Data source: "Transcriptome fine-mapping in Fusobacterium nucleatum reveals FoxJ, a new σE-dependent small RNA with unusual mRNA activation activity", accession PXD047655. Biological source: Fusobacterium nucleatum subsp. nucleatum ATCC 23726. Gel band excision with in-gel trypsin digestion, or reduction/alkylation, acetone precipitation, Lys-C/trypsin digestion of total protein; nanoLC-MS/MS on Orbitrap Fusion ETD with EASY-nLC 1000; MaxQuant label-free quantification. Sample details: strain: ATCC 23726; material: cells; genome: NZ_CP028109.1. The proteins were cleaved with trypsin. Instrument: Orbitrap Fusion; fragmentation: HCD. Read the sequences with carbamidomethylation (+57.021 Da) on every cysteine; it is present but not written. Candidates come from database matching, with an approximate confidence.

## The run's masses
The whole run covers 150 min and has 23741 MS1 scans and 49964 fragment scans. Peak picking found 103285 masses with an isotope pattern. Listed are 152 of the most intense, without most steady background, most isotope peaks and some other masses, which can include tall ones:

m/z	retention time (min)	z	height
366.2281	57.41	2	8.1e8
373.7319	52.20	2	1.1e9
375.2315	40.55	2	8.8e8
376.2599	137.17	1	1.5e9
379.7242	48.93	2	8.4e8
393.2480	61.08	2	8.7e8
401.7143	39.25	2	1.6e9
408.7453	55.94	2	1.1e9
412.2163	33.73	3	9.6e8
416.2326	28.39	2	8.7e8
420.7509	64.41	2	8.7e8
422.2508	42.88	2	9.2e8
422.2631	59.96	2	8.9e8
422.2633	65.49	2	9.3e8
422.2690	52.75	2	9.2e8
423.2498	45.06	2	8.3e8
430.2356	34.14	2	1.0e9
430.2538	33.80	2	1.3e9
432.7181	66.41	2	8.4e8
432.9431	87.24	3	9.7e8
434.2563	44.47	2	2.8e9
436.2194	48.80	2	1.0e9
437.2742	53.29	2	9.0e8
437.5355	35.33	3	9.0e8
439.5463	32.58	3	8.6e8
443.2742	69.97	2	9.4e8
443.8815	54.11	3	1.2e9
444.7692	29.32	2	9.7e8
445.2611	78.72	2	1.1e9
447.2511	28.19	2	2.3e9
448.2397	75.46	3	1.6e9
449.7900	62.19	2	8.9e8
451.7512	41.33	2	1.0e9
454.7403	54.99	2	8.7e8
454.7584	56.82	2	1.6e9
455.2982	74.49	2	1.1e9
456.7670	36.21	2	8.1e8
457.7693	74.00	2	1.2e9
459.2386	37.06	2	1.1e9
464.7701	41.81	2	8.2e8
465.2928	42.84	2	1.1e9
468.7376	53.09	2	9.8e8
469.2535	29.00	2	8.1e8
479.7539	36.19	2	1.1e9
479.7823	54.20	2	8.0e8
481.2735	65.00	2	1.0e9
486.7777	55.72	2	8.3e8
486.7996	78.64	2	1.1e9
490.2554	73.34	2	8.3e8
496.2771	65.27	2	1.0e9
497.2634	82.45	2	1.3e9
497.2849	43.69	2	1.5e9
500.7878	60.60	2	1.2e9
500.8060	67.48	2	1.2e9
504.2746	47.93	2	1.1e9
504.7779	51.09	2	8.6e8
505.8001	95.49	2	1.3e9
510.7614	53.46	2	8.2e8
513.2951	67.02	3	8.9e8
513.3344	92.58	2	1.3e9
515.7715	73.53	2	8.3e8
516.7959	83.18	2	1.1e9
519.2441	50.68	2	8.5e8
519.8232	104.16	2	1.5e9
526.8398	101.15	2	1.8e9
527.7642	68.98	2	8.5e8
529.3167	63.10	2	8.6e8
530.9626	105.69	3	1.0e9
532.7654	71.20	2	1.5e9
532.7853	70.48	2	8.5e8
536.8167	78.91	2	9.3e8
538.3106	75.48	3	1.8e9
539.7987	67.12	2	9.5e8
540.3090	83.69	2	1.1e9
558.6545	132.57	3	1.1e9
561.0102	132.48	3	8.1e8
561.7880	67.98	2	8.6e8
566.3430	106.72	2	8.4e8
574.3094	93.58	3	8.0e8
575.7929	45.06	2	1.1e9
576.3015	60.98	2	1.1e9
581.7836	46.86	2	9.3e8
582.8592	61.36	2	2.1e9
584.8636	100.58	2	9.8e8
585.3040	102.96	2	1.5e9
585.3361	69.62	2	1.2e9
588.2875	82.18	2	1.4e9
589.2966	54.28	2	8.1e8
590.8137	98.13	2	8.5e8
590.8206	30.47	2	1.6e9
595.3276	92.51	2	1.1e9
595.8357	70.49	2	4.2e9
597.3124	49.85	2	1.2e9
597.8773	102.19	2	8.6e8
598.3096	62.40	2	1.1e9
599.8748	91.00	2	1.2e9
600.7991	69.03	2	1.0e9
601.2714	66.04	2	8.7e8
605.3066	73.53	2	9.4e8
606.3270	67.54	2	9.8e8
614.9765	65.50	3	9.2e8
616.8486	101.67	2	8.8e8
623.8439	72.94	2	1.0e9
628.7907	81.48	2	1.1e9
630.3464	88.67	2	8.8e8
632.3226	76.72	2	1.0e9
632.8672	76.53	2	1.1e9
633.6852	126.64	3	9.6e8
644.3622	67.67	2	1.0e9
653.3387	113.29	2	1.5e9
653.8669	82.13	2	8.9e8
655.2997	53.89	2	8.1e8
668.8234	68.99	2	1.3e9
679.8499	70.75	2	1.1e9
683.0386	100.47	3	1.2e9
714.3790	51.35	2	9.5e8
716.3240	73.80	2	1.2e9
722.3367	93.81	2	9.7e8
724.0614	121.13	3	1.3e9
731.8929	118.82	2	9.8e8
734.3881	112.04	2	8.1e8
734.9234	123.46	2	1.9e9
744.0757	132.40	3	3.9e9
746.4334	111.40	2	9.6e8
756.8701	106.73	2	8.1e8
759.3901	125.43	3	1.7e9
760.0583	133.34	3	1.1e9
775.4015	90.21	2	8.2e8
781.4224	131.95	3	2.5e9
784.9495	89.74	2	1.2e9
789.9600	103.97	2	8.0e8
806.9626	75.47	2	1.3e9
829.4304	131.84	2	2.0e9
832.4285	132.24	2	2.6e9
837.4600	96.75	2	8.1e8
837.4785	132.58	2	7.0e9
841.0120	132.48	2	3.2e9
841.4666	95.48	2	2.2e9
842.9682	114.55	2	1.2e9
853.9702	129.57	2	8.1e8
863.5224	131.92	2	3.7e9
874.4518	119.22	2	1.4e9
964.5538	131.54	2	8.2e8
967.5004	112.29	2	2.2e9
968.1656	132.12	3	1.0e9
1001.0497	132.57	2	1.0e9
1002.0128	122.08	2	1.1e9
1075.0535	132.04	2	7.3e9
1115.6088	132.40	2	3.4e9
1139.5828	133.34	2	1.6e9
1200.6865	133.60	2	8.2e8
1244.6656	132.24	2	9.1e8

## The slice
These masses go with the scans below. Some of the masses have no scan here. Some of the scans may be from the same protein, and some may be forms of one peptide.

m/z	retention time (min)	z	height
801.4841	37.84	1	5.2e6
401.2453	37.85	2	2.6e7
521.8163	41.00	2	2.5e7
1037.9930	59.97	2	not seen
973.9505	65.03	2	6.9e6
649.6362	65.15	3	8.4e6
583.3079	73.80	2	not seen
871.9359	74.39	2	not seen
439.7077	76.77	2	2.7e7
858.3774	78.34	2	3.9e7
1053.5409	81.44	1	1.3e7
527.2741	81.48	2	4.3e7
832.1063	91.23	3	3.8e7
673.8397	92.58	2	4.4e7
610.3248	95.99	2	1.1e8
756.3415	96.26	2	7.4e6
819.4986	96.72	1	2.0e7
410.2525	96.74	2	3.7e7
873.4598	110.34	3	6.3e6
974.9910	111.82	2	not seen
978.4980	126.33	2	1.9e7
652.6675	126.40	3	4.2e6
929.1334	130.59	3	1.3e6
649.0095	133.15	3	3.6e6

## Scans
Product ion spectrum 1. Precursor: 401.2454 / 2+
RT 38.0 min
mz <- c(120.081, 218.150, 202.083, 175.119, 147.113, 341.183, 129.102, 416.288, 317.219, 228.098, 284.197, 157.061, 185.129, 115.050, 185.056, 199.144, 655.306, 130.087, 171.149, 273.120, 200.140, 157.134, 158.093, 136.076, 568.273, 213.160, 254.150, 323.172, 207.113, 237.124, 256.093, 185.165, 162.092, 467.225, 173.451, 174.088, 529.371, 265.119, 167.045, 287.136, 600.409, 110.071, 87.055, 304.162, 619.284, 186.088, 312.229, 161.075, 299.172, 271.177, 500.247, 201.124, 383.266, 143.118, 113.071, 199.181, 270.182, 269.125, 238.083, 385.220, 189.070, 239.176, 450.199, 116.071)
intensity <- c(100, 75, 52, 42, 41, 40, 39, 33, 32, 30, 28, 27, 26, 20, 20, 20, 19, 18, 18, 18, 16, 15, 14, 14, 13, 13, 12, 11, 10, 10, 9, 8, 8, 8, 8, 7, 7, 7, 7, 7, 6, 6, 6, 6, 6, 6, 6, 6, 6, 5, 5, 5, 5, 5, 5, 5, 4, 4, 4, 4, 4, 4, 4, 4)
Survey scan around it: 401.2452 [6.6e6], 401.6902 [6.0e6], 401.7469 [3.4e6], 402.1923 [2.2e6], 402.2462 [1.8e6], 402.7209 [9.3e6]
Leading candidate: SNAIVVAK - high, 99%
From: Bifunctional purine biosynthesis protein PurH (purH, D5RA24)
Assignments: 218.150 = y2, 202.083 = b2, 147.113 = y1, 129.102 = y1-H2O, 416.288 = y4, 317.219 = y3, 284.197 = internal-AIV, 185.056 = b2-NH3, 130.087 = y1-NH3, 273.120 = b3, 200.140 = y2-H2O, 256.093 = b3-NH3, 174.088 = a2, 529.371 = y5, 600.409 = y6, 87.055 = imm N, 312.229 = internal-IVV, 299.172 = internal-NAI, 201.124 = y2-NH3, 383.266 = internal-AIVV, 270.182 = internal-VVA

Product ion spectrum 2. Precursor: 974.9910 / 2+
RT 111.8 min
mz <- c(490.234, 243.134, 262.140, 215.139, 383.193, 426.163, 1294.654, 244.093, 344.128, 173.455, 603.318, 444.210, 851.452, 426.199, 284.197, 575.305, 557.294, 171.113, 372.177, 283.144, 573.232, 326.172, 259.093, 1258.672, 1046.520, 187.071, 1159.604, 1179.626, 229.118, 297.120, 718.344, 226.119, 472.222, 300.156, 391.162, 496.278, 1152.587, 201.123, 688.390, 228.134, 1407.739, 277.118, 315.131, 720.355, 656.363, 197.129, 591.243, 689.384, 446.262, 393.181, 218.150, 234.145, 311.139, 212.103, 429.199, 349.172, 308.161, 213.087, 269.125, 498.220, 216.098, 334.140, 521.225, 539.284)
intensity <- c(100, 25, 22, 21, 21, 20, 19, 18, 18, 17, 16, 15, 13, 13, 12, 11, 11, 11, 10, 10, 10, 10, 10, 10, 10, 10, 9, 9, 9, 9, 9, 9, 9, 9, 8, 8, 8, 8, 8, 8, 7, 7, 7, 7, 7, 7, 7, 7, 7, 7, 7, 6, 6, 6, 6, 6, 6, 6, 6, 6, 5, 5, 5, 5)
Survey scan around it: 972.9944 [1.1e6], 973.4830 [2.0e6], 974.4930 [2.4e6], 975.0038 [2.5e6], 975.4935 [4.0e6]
Leading candidate: EAGGEFVVINTLDIPMDK with an M+1 precursor - high, 99%
From: ABC transporter, substrate-binding protein (HMPREF0397_1683, D5REP8)
Assignments: 490.234 = y4, 262.140 = y2, 426.163 = b5-H2O, 244.093 = internal-GGE, 344.128 = internal-PMD, 603.318 = y5, 444.210 = internal-NTLD, 573.232 = b6-H2O, 326.172 = internal-DIP, 1258.672 = y11, 1046.520 = y9, 1159.604 = y10, 297.120 = b4-H2O, 718.344 = y6, 472.222 = y4-H2O, 391.162 = internal-GGEF, 315.131 = b4, 591.243 = b6, 393.181 = y3, 334.140 = internal-GEF

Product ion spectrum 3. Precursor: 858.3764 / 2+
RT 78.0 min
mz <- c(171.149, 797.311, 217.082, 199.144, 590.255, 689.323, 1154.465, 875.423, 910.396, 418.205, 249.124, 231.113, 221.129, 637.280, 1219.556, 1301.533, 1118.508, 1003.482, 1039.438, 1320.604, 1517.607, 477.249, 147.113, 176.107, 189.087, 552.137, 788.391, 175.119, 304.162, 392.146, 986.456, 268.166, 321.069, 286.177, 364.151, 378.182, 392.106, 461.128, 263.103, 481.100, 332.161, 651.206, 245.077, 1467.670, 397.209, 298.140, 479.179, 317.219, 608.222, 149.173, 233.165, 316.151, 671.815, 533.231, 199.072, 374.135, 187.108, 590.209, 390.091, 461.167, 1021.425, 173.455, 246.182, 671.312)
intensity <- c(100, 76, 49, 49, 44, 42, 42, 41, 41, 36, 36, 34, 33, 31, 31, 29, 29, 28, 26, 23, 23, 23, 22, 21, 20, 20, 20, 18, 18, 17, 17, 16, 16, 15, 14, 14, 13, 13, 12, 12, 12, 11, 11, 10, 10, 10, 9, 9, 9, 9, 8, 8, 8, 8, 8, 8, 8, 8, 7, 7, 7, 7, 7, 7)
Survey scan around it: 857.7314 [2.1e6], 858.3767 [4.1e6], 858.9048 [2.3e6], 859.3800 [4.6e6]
Leading candidate: VVSEFDEICCCAVK - high, 99%
From: Bifunctional purine biosynthesis protein PurH (purH, D5RA24)
Assignments: 171.149 = a2, 797.311 = y6, 199.144 = b2, 1154.465 = y9, 910.396 = y7, 637.280 = y5, 1301.533 = y10, 1039.438 = y8, 1517.607 = y12, 477.249 = y4, 147.113 = y1, 552.137 = internal-CCCA, 392.146 = internal-EFD, 268.166 = b3-H2O, 286.177 = b3, 364.151 = internal-SEF, 392.106 = internal-CCA, 481.100 = internal-CCC, 397.209 = b4-H2O, 298.140 = internal-VSE-H2O, 479.179 = internal-SEFD, 317.219 = y3, 316.151 = internal-VSE, 374.135 = internal-EFD-H2O, 1021.425 = y8-H2O, 246.182 = y2
Another precursor seems to contribute: FTFTTDQSVVGDNER/2 at m/z 858.40, with 175.119 = y1, 249.124 = b2, 304.162 = y2, 418.205 = y3, 533.231 = y4, 590.255 = y5, 689.323 = y6, 788.391 = y7, 875.423 = y8, 1003.482 = y9, 1118.508 = y10, 1219.556 = y11, 1320.604 = y12, 1467.670 = y13

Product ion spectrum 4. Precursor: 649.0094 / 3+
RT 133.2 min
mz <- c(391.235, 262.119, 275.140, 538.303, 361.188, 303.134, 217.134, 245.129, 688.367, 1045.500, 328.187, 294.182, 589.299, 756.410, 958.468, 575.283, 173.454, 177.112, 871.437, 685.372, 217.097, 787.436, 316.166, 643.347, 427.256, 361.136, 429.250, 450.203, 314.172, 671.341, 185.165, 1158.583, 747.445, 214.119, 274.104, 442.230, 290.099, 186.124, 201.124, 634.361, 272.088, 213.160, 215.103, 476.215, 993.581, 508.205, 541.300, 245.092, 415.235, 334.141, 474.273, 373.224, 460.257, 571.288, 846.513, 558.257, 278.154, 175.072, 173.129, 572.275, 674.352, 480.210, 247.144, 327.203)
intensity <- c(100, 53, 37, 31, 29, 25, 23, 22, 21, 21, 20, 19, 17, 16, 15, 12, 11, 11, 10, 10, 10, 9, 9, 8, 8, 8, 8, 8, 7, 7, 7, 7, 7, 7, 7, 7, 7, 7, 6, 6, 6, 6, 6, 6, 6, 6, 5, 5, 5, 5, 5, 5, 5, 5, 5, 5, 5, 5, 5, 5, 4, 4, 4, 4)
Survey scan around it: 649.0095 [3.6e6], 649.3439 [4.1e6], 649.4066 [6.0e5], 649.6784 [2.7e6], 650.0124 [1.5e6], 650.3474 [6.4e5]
Leading candidate: FNVIDVVLSSDAFFPFK - high, 99%
From: Bifunctional purine biosynthesis protein PurH (purH, D5RA24)
Assignments: 391.235 = y3, 262.119 = b2, 538.303 = y4, 361.188 = b3, 217.134 = internal-FP-CO, 245.129 = internal-FP, 688.367 = b6, 1045.500 = y9, 328.187 = internal-VID, 294.182 = y2, 589.299 = b5, 756.410 = y6, 958.468 = y8, 871.437 = y7, 685.372 = y5, 787.436 = b7, 427.256 = internal-VIDV, 361.136 = internal-SSDA, 314.172 = internal-DVV, 671.341 = b6-NH3, 185.165 = internal-VI-CO, 1158.583 = y10, 214.119 = internal-NV, 274.104 = internal-SDA, 442.230 = internal-NVID, 290.099 = internal-SSD, 186.124 = internal-NV-CO, 201.124 = internal-LS, 272.088 = internal-SSD-H2O, 213.160 = internal-VI, 215.103 = internal-DV, 245.092 = b2-NH3, 334.141 = internal-DAF, 474.273 = b4, 373.224 = y3-H2O, 571.288 = b5-H2O, 175.072 = internal-SS, 173.129 = internal-LS-CO, 572.275 = b5-NH3, 327.203 = internal-NVI

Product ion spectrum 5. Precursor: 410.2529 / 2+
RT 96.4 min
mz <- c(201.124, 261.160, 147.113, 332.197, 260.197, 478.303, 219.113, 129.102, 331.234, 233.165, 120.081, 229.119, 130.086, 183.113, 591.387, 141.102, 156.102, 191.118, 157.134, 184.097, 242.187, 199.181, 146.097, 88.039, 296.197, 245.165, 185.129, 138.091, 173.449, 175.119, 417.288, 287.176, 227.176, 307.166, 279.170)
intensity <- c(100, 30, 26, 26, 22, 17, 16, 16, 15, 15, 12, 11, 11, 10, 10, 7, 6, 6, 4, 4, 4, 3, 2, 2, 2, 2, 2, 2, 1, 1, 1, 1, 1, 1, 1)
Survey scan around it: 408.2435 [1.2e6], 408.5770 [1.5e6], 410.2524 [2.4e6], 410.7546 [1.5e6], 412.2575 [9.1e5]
Leading candidate: DLIFALK - high, 98%
From: Bifunctional purine biosynthesis protein PurH (purH, D5RA24)
Assignments: 201.124 = a2, 261.160 = internal-IF, 147.113 = y1, 332.197 = internal-IFA, 260.197 = y2, 478.303 = y4, 219.113 = internal-FA, 129.102 = y1-H2O, 331.234 = y3, 233.165 = internal-IF-CO, 120.081 = imm F, 229.119 = b2, 130.086 = y1-NH3, 591.387 = y5, 191.118 = internal-FA-CO, 157.134 = internal-AL-CO, 242.187 = y2-H2O, 199.181 = internal-LI-CO, 88.039 = a1, 296.197 = y5 2+, 185.129 = internal-AL, 227.176 = internal-LI

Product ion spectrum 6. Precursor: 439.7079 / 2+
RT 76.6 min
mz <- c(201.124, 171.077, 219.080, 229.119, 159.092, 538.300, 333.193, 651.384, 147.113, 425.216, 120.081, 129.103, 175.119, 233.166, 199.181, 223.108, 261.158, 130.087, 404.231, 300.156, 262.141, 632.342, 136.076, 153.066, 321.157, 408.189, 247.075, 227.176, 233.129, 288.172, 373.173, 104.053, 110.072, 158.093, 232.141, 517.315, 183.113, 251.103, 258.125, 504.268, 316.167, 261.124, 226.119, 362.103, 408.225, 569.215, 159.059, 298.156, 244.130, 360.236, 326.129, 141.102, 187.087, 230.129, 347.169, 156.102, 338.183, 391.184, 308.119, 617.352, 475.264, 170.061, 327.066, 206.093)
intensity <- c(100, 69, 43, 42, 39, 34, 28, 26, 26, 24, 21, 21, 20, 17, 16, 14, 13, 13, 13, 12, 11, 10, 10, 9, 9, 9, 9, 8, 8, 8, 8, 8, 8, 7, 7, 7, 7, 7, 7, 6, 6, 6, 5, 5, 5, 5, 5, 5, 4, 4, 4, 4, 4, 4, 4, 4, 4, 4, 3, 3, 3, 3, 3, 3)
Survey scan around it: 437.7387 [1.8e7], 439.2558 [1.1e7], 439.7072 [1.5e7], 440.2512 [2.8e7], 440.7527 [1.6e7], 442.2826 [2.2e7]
Leading candidate: DMDLAWK - high, 98%
From: Bifunctional purine biosynthesis protein PurH (purH, D5RA24)
Assignments: 219.080 = a2, 159.092 = imm W, 333.193 = y2, 147.113 = y1, 129.103 = y1-H2O, 130.087 = y1-NH3, 404.231 = y3, 300.156 = internal-DLA, 632.342 = y5, 247.075 = b2, 104.053 = imm M, 517.315 = y4, 316.167 = y2-NH3, 362.103 = b3

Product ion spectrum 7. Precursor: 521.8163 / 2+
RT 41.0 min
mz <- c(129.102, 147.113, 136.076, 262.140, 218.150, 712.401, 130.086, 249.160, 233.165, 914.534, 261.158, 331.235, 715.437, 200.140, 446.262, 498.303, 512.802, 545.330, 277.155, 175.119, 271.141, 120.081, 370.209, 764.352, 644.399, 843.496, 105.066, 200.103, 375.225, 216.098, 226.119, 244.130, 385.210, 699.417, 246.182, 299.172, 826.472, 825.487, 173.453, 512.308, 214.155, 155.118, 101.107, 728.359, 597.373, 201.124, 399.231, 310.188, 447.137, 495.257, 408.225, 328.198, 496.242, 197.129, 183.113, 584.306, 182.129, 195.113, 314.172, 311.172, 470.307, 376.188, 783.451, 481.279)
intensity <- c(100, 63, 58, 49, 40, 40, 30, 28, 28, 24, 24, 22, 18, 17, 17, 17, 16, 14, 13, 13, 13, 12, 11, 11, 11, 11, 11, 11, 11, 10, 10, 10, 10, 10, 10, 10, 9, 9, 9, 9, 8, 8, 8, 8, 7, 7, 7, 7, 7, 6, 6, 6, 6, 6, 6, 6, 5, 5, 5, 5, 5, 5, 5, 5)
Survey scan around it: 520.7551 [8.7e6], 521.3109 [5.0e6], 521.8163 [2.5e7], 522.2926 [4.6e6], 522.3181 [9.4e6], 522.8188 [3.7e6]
Leading candidate: KAQAVVDIAK - high, 99%
From: ABC transporter, substrate-binding protein (HMPREF0397_1683, D5REP8)
Assignments: 129.102 = y1-H2O, 147.113 = y1, 218.150 = y2, 712.401 = b7, 130.086 = y1-NH3, 914.534 = y9, 331.235 = y3, 715.437 = y7, 200.140 = b2, 446.262 = y4, 498.303 = b5, 545.330 = y5, 271.141 = internal-AQA, 370.209 = internal-AQAV, 644.399 = y6, 843.496 = y8, 200.103 = internal-AQ, 385.210 = internal-AVVD, 299.172 = internal-QAV, 826.472 = y8-NH3, 825.487 = b8, 101.107 = a1, 597.373 = b6, 201.124 = y2-NH3, 310.188 = b3-H2O, 328.198 = b3, 183.113 = b2-NH3, 182.129 = b2-H2O, 314.172 = internal-VVD, 311.172 = b3-NH3, 470.307 = a5, 481.279 = b5-NH3

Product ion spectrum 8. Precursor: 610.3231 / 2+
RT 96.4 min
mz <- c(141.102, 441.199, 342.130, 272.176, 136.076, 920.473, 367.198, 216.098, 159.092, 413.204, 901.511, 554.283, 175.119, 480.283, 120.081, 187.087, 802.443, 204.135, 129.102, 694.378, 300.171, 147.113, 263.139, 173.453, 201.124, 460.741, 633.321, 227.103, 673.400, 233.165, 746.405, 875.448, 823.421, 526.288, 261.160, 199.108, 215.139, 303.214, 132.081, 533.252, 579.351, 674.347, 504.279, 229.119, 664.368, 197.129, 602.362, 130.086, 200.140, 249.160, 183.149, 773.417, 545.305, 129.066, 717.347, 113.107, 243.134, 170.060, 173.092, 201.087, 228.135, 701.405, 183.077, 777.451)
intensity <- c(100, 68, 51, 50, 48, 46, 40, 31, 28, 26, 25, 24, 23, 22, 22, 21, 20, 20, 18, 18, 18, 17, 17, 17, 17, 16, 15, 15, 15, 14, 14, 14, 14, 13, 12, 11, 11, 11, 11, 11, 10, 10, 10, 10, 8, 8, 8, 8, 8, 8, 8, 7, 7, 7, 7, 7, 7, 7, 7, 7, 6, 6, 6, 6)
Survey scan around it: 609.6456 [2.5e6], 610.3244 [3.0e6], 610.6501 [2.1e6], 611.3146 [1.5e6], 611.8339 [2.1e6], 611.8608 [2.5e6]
Leading candidate: IWPEDVIYGK - high, 99%
From: ABC transporter, substrate-binding protein (HMPREF0397_1683, D5REP8)
Assignments: 441.199 = internal-PEDV, 342.130 = internal-PED, 272.176 = a2, 136.076 = imm Y, 920.473 = y8, 367.198 = y3, 159.092 = imm W, 554.283 = internal-PEDVI, 480.283 = y4, 204.135 = y2, 129.102 = y1-H2O, 694.378 = y6, 300.171 = b2, 147.113 = y1, 460.741 = y8 2+, 823.421 = y7, 579.351 = y5, 130.086 = y1-NH3, 717.347 = internal-PEDVIY

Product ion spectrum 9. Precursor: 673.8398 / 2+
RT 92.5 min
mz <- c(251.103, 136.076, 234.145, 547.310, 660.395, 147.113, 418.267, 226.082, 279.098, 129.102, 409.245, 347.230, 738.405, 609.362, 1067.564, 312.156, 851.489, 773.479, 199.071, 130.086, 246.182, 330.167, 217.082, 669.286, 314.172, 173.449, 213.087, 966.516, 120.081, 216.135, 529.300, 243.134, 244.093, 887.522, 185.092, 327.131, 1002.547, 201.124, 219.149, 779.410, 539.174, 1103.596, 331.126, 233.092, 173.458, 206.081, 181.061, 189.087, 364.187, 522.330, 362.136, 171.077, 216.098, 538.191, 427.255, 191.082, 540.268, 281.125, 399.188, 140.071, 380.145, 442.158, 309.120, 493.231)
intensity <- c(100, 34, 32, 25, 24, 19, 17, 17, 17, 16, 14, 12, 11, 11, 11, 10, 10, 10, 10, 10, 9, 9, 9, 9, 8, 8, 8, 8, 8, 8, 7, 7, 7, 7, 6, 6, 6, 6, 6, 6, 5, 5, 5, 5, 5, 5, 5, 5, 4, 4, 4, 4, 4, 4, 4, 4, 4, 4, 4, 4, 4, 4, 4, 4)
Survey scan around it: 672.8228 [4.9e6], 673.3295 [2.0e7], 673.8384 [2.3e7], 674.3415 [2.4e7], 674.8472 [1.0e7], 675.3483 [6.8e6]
Leading candidate: ENTDNLIEALSK - fairly high, 90%
From: ABC transporter, substrate-binding protein (HMPREF0397_1683, D5REP8)
Assignments: 234.145 = y2, 547.310 = y5, 660.395 = y6, 147.113 = y1, 418.267 = y4, 226.082 = b2-H2O, 129.102 = y1-H2O, 347.230 = y3, 773.479 = y7, 130.086 = y1-NH3, 669.286 = b6-H2O, 314.172 = internal-IEA, 216.135 = y2-H2O, 529.300 = y5-H2O, 244.093 = b2, 887.522 = y8, 327.131 = b3-H2O, 1002.547 = y9, 1103.596 = y10, 331.126 = internal-NTD, 216.098 = a2, 427.255 = internal-LIEA, 442.158 = b4-H2O

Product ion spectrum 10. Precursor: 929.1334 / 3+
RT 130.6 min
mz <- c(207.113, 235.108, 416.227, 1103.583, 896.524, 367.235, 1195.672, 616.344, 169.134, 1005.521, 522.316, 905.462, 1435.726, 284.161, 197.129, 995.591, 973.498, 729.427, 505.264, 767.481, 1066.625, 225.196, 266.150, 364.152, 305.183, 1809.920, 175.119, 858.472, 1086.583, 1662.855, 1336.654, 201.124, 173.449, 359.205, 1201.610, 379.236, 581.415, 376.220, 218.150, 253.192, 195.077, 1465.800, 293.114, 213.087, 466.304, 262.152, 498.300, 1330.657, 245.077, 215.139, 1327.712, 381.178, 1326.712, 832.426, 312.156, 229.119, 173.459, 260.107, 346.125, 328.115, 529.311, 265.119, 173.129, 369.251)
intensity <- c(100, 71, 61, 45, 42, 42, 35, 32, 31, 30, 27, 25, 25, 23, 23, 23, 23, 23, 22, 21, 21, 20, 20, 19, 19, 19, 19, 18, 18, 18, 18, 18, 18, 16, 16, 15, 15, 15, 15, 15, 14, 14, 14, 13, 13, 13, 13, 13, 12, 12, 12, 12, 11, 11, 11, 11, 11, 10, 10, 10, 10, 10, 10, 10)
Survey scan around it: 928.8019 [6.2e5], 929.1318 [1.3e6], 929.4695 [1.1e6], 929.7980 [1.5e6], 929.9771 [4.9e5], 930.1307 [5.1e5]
Leading candidate: AYETDPVSIFGGIVAFNREVDEASAK - fairly high, 90%
From: Bifunctional purine biosynthesis protein PurH (purH, D5RA24)
Assignments: 207.113 = a2, 235.108 = b2, 1103.583 = y21 2+, 1005.521 = y19 2+, 905.462 = y17 2+, 1435.726 = y13, 284.161 = internal-PVS, 505.264 = y5, 266.150 = internal-PVS-H2O, 364.152 = b3, 305.183 = y3, 1809.920 = y17, 1662.855 = y16, 1336.654 = y12, 201.124 = y2-NH3, 376.220 = y4, 218.150 = y2, 312.156 = internal-DPV, 346.125 = internal-ETD, 328.115 = internal-ETD-H2O
Another precursor seems to contribute: RLVLVADEVAEMQEDLDELSIGPSR/3 at m/z 928.81, with 175.119 = y1, 262.152 = y2, 359.205 = y3, 416.227 = y4, 529.311 = y5, 581.415 = b5, 616.344 = y6, 729.427 = y7, 767.481 = b7, 858.472 = y8, 896.524 = b8, 973.498 = y9, 995.591 = b9, 1066.625 = b10, 1086.583 = y10, 1195.672 = b11, 1201.610 = y11, 1326.712 = b12, 1330.657 = y12

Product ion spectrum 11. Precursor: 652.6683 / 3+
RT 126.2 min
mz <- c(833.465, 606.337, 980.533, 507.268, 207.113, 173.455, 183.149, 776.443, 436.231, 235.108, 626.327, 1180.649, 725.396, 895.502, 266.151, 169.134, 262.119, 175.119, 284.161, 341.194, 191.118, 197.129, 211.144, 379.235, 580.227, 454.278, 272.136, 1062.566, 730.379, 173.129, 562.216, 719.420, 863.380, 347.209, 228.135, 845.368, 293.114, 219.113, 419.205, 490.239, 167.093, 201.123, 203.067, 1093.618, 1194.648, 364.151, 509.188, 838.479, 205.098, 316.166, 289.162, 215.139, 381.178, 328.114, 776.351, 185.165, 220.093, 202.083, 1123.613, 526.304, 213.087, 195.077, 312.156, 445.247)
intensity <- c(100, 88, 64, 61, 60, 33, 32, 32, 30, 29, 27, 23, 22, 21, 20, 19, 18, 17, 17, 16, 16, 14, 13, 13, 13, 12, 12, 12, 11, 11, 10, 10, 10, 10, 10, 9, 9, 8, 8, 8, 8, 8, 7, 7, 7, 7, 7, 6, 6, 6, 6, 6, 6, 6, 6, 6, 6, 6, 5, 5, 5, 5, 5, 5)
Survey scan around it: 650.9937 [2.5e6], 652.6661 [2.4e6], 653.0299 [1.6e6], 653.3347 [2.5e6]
Compared with scan 10, the neutral mass is about 829.40 Da lighter. Shared peaks include that scan's b2 and b3. Shifted by that mass: that scan's y12 to 507.268 (y4 here), y13 to 606.337 (y5 here), y16 to 833.465 (y8 here), y17 to 980.533 (y9 here).
Leading candidate: AYETDPVSIFGGIVAFNR - high, 99%
From: Bifunctional purine biosynthesis protein PurH (purH, D5RA24)
Assignments: 833.465 = y8, 606.337 = y5, 980.533 = y9, 507.268 = y4, 207.113 = a2, 776.443 = y7, 436.231 = y3, 235.108 = b2, 1180.649 = y11, 266.151 = internal-PVS-H2O, 169.134 = internal-PV-CO, 262.119 = internal-FN, 175.119 = y1, 284.161 = internal-PVS, 191.118 = internal-AF-CO, 197.129 = internal-PV, 580.227 = b5, 272.136 = y2-NH3, 173.129 = internal-SI-CO, 562.216 = b5-H2O, 719.420 = y6, 863.380 = b8, 228.135 = internal-GGI, 845.368 = b8-H2O, 293.114 = internal-YE, 219.113 = internal-AF, 419.205 = y3-NH3, 490.239 = y4-NH3, 201.123 = internal-SI, 1093.618 = y10, 364.151 = b3, 509.188 = internal-YETD, 205.098 = internal-FG, 289.162 = y2, 776.351 = b7, 213.087 = internal-DP, 312.156 = internal-DPV

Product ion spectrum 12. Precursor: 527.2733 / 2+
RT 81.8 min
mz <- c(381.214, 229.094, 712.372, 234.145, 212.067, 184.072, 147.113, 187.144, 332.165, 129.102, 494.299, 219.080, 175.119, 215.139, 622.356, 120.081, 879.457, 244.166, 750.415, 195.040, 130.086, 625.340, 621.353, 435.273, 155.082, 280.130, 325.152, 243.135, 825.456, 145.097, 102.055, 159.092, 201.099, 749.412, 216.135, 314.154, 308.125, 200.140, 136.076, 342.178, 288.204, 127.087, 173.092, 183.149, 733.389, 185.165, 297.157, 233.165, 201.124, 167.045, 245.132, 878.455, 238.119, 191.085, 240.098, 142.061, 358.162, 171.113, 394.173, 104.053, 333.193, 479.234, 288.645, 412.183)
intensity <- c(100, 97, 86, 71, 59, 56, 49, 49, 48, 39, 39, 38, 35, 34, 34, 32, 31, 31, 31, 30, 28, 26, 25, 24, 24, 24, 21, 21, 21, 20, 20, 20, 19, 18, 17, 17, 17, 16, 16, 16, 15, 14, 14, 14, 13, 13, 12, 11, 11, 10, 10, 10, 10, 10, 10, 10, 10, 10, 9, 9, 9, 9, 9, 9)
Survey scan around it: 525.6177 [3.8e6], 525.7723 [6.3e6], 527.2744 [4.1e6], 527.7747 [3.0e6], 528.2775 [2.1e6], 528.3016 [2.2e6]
Leading candidate: NNISMIFSK - high, 99%
From: Bifunctional purine biosynthesis protein PurH (purH, D5RA24)
Assignments: 381.214 = y3, 229.094 = b2, 712.372 = y6, 234.145 = y2, 212.067 = b2-NH3, 147.113 = y1, 332.165 = internal-ISM, 129.102 = y1-H2O, 494.299 = y4, 219.080 = internal-SM, 120.081 = imm F, 130.086 = y1-NH3, 625.340 = y5, 325.152 = b3-NH3, 825.456 = y7, 201.099 = a2, 216.135 = y2-H2O, 314.154 = internal-ISM-H2O, 342.178 = b3, 201.124 = internal-IS, 245.132 = internal-MI, 191.085 = internal-SM-CO, 104.053 = imm M, 479.234 = internal-SMIF, 412.183 = b4-NH3

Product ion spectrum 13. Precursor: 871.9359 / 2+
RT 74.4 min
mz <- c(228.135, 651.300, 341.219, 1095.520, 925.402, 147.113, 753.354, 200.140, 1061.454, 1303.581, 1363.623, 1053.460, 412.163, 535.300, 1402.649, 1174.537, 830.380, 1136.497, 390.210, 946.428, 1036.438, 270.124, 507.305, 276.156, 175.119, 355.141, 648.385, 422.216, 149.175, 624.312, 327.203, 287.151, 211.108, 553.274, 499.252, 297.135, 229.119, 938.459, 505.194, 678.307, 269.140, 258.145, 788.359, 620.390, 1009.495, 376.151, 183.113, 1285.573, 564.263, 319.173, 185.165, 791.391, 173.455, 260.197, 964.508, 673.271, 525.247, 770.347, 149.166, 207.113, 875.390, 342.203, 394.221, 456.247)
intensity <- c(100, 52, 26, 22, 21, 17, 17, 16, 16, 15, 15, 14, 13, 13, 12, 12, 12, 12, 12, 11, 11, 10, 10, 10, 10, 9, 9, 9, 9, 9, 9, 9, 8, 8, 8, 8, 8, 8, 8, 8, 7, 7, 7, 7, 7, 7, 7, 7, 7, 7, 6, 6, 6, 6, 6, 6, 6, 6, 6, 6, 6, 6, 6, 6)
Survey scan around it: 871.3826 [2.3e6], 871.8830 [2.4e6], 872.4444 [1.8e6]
Leading candidate: INIVEIDASHPYDEK - medium, 70%; alternatively LNIVEIDASHPYDEK - very low, 30%
Mass alone cannot separate the I and L versions.
From: ABC transporter, substrate-binding protein (HMPREF0397_1683, D5REP8)
Assignments under the best match: 228.135 = b2, 651.300 = y5, 341.219 = b3, 147.113 = y1, 200.140 = a2, 1061.454 = y9, 1303.581 = y11, 1402.649 = y12, 1174.537 = y10, 946.428 = y8, 276.156 = y2, 327.203 = internal-NIV, 211.108 = b2-NH3, 229.119 = internal-VE, 505.194 = internal-PYDE, 258.145 = y2-H2O, 788.359 = y6, 376.151 = internal-PYD, 1285.573 = y11-H2O, 770.347 = y6-H2O, 875.390 = y7, 342.203 = internal-IVE, 456.247 = internal-NIVE
Another precursor seems to contribute: QWGGLM[Oxidation]QGDEAYAGSR/2 at m/z 871.39, with 175.119 = y1, 319.173 = y3, 390.210 = y4, 553.274 = y5, 624.312 = y6, 753.354 = y7, 925.402 = y9, 1053.460 = y10

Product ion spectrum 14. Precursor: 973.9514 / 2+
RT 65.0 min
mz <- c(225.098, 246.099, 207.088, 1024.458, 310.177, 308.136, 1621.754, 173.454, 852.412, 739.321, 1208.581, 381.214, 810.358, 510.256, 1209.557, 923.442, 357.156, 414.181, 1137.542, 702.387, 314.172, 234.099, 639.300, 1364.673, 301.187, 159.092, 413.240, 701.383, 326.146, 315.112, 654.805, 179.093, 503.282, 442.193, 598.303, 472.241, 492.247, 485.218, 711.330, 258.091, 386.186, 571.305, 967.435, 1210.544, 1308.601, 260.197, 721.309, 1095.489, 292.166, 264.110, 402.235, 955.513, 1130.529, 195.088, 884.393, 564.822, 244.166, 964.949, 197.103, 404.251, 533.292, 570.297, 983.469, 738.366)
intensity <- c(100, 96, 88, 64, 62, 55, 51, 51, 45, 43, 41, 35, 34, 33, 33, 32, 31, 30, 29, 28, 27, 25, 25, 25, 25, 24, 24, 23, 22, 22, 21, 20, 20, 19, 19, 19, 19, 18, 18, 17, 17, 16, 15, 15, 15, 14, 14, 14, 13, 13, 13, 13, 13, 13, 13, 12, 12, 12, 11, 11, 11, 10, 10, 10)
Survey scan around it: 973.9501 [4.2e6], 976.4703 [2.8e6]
Leading candidate: HSTPCGVALGDNVEEAYK - high, 99%
From: Bifunctional purine biosynthesis protein PurH (purH, D5RA24)
Assignments: 225.098 = b2, 207.088 = b2-H2O, 1024.458 = y9, 310.177 = y2, 308.136 = b3-H2O, 1621.754 = y15, 852.412 = y7, 739.321 = b7, 1208.581 = y11, 381.214 = y3, 810.358 = b8, 510.256 = y4, 923.442 = b9, 414.181 = internal-PCGV, 1137.542 = y10, 639.300 = y5, 1364.673 = y13, 326.146 = b3, 315.112 = internal-PCG, 654.805 = b13 2+, 598.303 = internal-PCGVAL, 492.247 = y4-H2O, 485.218 = internal-PCGVA, 711.330 = a7, 258.091 = internal-PC, 967.435 = y8, 1308.601 = b13, 721.309 = b7-H2O, 1095.489 = b11, 292.166 = y2-H2O, 964.949 = precursor-H2O 2+, 197.103 = a2, 738.366 = y6

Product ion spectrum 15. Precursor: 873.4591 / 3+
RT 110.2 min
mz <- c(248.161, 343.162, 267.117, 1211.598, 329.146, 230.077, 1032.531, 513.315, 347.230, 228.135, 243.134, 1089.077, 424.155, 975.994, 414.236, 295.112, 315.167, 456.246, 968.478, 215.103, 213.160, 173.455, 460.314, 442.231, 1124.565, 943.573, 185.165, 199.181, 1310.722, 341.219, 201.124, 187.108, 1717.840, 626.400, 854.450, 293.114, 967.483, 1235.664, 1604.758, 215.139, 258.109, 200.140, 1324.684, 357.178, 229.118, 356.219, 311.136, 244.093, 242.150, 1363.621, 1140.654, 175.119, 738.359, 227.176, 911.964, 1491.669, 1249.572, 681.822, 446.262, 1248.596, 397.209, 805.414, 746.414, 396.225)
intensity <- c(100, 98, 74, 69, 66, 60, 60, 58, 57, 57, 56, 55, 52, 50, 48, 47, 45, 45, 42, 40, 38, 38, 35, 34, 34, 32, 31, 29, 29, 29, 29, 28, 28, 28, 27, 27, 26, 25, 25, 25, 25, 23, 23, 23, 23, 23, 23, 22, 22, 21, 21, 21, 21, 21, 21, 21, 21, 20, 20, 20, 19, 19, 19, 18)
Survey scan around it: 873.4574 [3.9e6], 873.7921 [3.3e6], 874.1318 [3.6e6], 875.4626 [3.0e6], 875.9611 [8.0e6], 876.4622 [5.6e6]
Leading candidate: VDGGILIQDTDNRLYENLEIVTK - high, 99%
From: Bifunctional purine biosynthesis protein PurH (purH, D5RA24)
Assignments: 248.161 = y2, 343.162 = internal-DGGI, 329.146 = b4, 230.077 = internal-DGG, 1032.531 = y17 2+, 347.230 = y3, 228.135 = internal-GGI, 1089.077 = y18 2+, 975.994 = y16 2+, 414.236 = a5, 215.103 = b2, 460.314 = y4, 442.231 = b5, 341.219 = internal-GGIL, 187.108 = a2, 854.450 = y14 2+, 967.483 = y16-NH3 2+, 357.178 = internal-IQD, 356.219 = internal-LEI, 311.136 = b4-H2O, 911.964 = y15 2+, 746.414 = y12 2+

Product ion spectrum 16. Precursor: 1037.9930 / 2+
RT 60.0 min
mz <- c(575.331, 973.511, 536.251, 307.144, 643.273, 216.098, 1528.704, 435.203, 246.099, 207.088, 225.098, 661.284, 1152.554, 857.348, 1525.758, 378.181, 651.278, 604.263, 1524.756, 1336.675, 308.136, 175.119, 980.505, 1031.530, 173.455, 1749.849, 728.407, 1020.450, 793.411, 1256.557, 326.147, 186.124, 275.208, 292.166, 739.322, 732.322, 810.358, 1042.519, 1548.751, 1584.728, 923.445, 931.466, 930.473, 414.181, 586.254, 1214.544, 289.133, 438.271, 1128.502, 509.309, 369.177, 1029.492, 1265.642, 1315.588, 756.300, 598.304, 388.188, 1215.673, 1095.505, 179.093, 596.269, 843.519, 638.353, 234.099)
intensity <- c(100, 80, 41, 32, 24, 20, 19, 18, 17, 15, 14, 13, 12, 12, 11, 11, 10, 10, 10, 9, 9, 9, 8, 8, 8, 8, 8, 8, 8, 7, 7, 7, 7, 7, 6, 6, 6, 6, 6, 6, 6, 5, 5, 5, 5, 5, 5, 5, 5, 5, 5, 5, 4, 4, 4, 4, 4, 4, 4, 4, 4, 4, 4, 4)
Compared with scan 14, this peptide measures about 128.08 Da heavier. Shared peaks include scan 14's b2, b3, b7, b8 and b9. Moved by the same mass: scan 14's y2 to 438.271 (y3 here), y3 to 509.309 (y4 here), y4 to 638.353 (y5 here), y7 to 980.505 (y8 here), y9 to 1152.554 (y10 here).
Leading candidate: HSTPCGVALGDNVEEAYKK - high, 99%
From: Bifunctional purine biosynthesis protein PurH (purH, D5RA24)
Assignments: 207.088 = b2-H2O, 225.098 = b2, 1152.554 = y10, 1336.675 = y12, 308.136 = b3-H2O, 980.505 = y8, 1749.849 = y16, 326.147 = b3, 275.208 = y2, 739.322 = b7, 810.358 = b8, 923.445 = b9, 438.271 = y3, 509.309 = y4, 1029.492 = precursor-NH3 2+, 1265.642 = y11, 596.269 = b12-H2O 2+, 638.353 = y5

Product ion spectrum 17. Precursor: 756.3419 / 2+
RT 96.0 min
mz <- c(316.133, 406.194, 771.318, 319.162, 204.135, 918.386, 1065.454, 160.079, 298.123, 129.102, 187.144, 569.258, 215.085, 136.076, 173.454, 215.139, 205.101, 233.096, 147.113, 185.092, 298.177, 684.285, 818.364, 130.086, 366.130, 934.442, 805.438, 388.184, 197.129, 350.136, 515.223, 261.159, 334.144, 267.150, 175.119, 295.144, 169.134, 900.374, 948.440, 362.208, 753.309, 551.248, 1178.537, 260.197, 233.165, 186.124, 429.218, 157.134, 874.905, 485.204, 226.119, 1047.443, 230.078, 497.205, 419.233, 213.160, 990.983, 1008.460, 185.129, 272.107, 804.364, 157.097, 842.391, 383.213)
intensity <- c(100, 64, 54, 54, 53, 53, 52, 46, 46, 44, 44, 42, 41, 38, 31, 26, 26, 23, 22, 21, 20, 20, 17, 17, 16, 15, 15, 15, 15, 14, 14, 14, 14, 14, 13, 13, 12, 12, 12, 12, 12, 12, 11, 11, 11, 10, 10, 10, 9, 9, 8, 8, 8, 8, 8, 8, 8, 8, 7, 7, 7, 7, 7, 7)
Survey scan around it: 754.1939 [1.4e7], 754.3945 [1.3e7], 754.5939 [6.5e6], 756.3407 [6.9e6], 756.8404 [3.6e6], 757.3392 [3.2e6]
Leading candidate: MTTLFFSDYSN[Deamidated]GK - medium, 80%; alternatively MTTIFFSDYSN[Deamidated]GK - very low, 20%
Mass alone cannot separate the I and L versions.
From: ABC transporter, substrate-binding protein (HMPREF0397_1683, D5REP8)
Assignments under the best match: 316.133 = b3-H2O, 406.194 = y4, 771.318 = y7, 319.162 = y3, 204.135 = y2, 918.386 = y8, 1065.454 = y9, 129.102 = y1-H2O, 187.144 = internal-TL-CO, 569.258 = y5, 215.085 = b2-H2O, 136.076 = imm Y, 215.139 = internal-TL, 205.101 = a2, 233.096 = b2, 147.113 = y1, 684.285 = y6, 130.086 = y1-NH3, 366.130 = internal-SDY, 388.184 = y4-H2O, 197.129 = internal-TL-H2O, 350.136 = internal-FSD, 261.159 = internal-LF, 334.144 = b3, 267.150 = internal-FF-CO, 295.144 = internal-FF, 900.374 = y8-H2O, 362.208 = internal-TLF, 753.309 = y7-H2O, 551.248 = y5-H2O, 1178.537 = y10, 233.165 = internal-LF-CO, 186.124 = y2-H2O, 429.218 = b4-H2O, 1047.443 = y9-H2O, 497.205 = internal-FFSD

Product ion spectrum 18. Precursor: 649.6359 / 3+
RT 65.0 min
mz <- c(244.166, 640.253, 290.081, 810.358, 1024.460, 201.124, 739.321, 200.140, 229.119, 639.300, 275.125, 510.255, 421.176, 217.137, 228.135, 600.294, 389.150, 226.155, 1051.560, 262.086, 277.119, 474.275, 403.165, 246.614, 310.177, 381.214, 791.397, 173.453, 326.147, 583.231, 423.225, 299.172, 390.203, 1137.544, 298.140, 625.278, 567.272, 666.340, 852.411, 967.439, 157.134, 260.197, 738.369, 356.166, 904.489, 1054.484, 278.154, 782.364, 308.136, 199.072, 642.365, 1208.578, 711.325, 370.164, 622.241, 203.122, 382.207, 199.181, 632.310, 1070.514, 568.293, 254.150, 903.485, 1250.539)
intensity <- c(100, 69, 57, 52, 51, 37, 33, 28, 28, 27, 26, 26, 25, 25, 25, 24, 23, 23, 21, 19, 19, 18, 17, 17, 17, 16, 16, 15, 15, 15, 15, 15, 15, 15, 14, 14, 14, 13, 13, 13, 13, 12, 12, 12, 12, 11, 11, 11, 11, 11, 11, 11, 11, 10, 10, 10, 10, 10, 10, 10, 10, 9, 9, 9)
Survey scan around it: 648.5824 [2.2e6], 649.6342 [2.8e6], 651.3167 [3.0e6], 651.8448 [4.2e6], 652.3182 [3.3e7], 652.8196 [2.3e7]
The same neutral mass as scan 14, in a different charge state and at about the same time. Recurring here: that scan's y4, y5, y6, y7, y8, y9, y10 and y11.
Leading candidate: HSTPCGVALGDNVEEAYK - high, 99%
From: Bifunctional purine biosynthesis protein PurH (purH, D5RA24)
Assignments: 640.253 = b6, 810.358 = b8, 1024.460 = y9, 739.321 = b7, 639.300 = y5, 510.255 = y4, 228.135 = internal-GVA, 310.177 = y2, 381.214 = y3, 326.147 = b3, 583.231 = b5, 1137.544 = y10, 852.411 = y7, 967.439 = y8, 738.369 = y6, 782.364 = a8, 308.136 = b3-H2O, 1208.578 = y11, 711.325 = a7, 370.164 = b7 2+, 622.241 = b6-H2O

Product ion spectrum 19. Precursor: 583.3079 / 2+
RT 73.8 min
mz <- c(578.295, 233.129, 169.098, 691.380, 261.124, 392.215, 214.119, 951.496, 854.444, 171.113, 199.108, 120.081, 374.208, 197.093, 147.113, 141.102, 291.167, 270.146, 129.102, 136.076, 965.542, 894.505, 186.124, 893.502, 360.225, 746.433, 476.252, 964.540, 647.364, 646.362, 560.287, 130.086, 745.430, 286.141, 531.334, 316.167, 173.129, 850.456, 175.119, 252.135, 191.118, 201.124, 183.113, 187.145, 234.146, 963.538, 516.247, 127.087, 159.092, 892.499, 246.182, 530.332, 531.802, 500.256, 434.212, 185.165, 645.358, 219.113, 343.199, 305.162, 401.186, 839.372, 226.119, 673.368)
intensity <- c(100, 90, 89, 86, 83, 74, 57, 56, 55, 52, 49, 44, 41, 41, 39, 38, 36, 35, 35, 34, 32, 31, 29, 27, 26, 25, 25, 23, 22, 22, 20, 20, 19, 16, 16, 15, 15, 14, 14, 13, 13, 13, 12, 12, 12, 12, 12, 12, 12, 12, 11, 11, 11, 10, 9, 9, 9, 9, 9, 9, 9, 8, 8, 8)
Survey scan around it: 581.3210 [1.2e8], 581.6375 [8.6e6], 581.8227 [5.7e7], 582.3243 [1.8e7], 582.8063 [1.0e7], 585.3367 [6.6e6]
Leading candidate: VNPYIWTGSK with an M+1 precursor - high, 99%
From: ABC transporter, substrate-binding protein (HMPREF0397_1683, D5REP8)
Assignments: 578.295 = y5, 233.129 = internal-PY-CO, 691.380 = y6, 261.124 = internal-PY, 392.215 = y4, 214.119 = b2, 951.496 = y8, 854.444 = y7, 374.208 = y4-H2O, 197.093 = b2-NH3, 147.113 = y1, 291.167 = y3, 129.102 = y1-H2O, 136.076 = imm Y, 186.124 = a2, 476.252 = y8 2+, 560.287 = y5-H2O, 130.086 = y1-NH3, 234.146 = y2, 159.092 = imm W, 673.368 = y6-H2O

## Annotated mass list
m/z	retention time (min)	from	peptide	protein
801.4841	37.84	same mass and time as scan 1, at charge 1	SNAIVVAK	purH
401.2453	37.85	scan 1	SNAIVVAK	purH
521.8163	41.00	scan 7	KAQAVVDIAK	ABC transporter, substrate-binding protein (D5REP8)
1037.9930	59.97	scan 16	HSTPCGVALGDNVEEAYKK	purH
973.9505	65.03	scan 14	HSTPCGVALGDNVEEAYK	purH
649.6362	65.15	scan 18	HSTPCGVALGDNVEEAYK	purH
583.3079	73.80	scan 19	VNPYIWTGSK with an M+1 precursor	ABC transporter, substrate-binding protein (D5REP8)
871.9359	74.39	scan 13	INIVEIDASHPYDEK (I or L uncertain)	ABC transporter, substrate-binding protein (D5REP8)
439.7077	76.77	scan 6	DMDLAWK	purH
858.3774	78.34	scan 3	VVSEFDEICCCAVK	purH
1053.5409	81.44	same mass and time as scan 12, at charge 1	NNISMIFSK	purH
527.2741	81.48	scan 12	NNISMIFSK	purH
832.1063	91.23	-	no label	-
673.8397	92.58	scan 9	ENTDNLIEALSK	ABC transporter, substrate-binding protein (D5REP8)
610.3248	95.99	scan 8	IWPEDVIYGK	ABC transporter, substrate-binding protein (D5REP8)
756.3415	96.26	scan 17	MTTLFFSDYSN[Deamidated]GK (I or L uncertain)	ABC transporter, substrate-binding protein (D5REP8)
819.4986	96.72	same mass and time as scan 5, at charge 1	DLIFALK	purH
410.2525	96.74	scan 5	DLIFALK	purH
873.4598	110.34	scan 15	VDGGILIQDTDNRLYENLEIVTK	purH
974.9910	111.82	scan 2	EAGGEFVVINTLDIPMDK with an M+1 precursor	ABC transporter, substrate-binding protein (D5REP8)
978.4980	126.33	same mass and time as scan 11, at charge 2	AYETDPVSIFGGIVAFNR	purH
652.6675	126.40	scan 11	AYETDPVSIFGGIVAFNR	purH
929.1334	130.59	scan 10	AYETDPVSIFGGIVAFNREVDEASAK	purH
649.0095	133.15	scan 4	FNVIDVVLSSDAFFPFK	purH

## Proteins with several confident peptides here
- Scans 1, 3, 4, 5, 6, 10, 11, 12, 14, 15, 16 and 18: 11 peptides of Bifunctional purine biosynthesis protein PurH (purH, D5RA24). These scans cover residues 248-313, 360-382, 392-398, 405-412, 441-457 and 490-498 of its 504 residues.
- Scans 2, 7, 8, 9, 13, 17 and 19: 7 peptides of ABC transporter, substrate-binding protein (HMPREF0397_1683, D5REP8). These scans cover residues 92-111, 117-154, 267-284 and 299-310 of its 310 residues.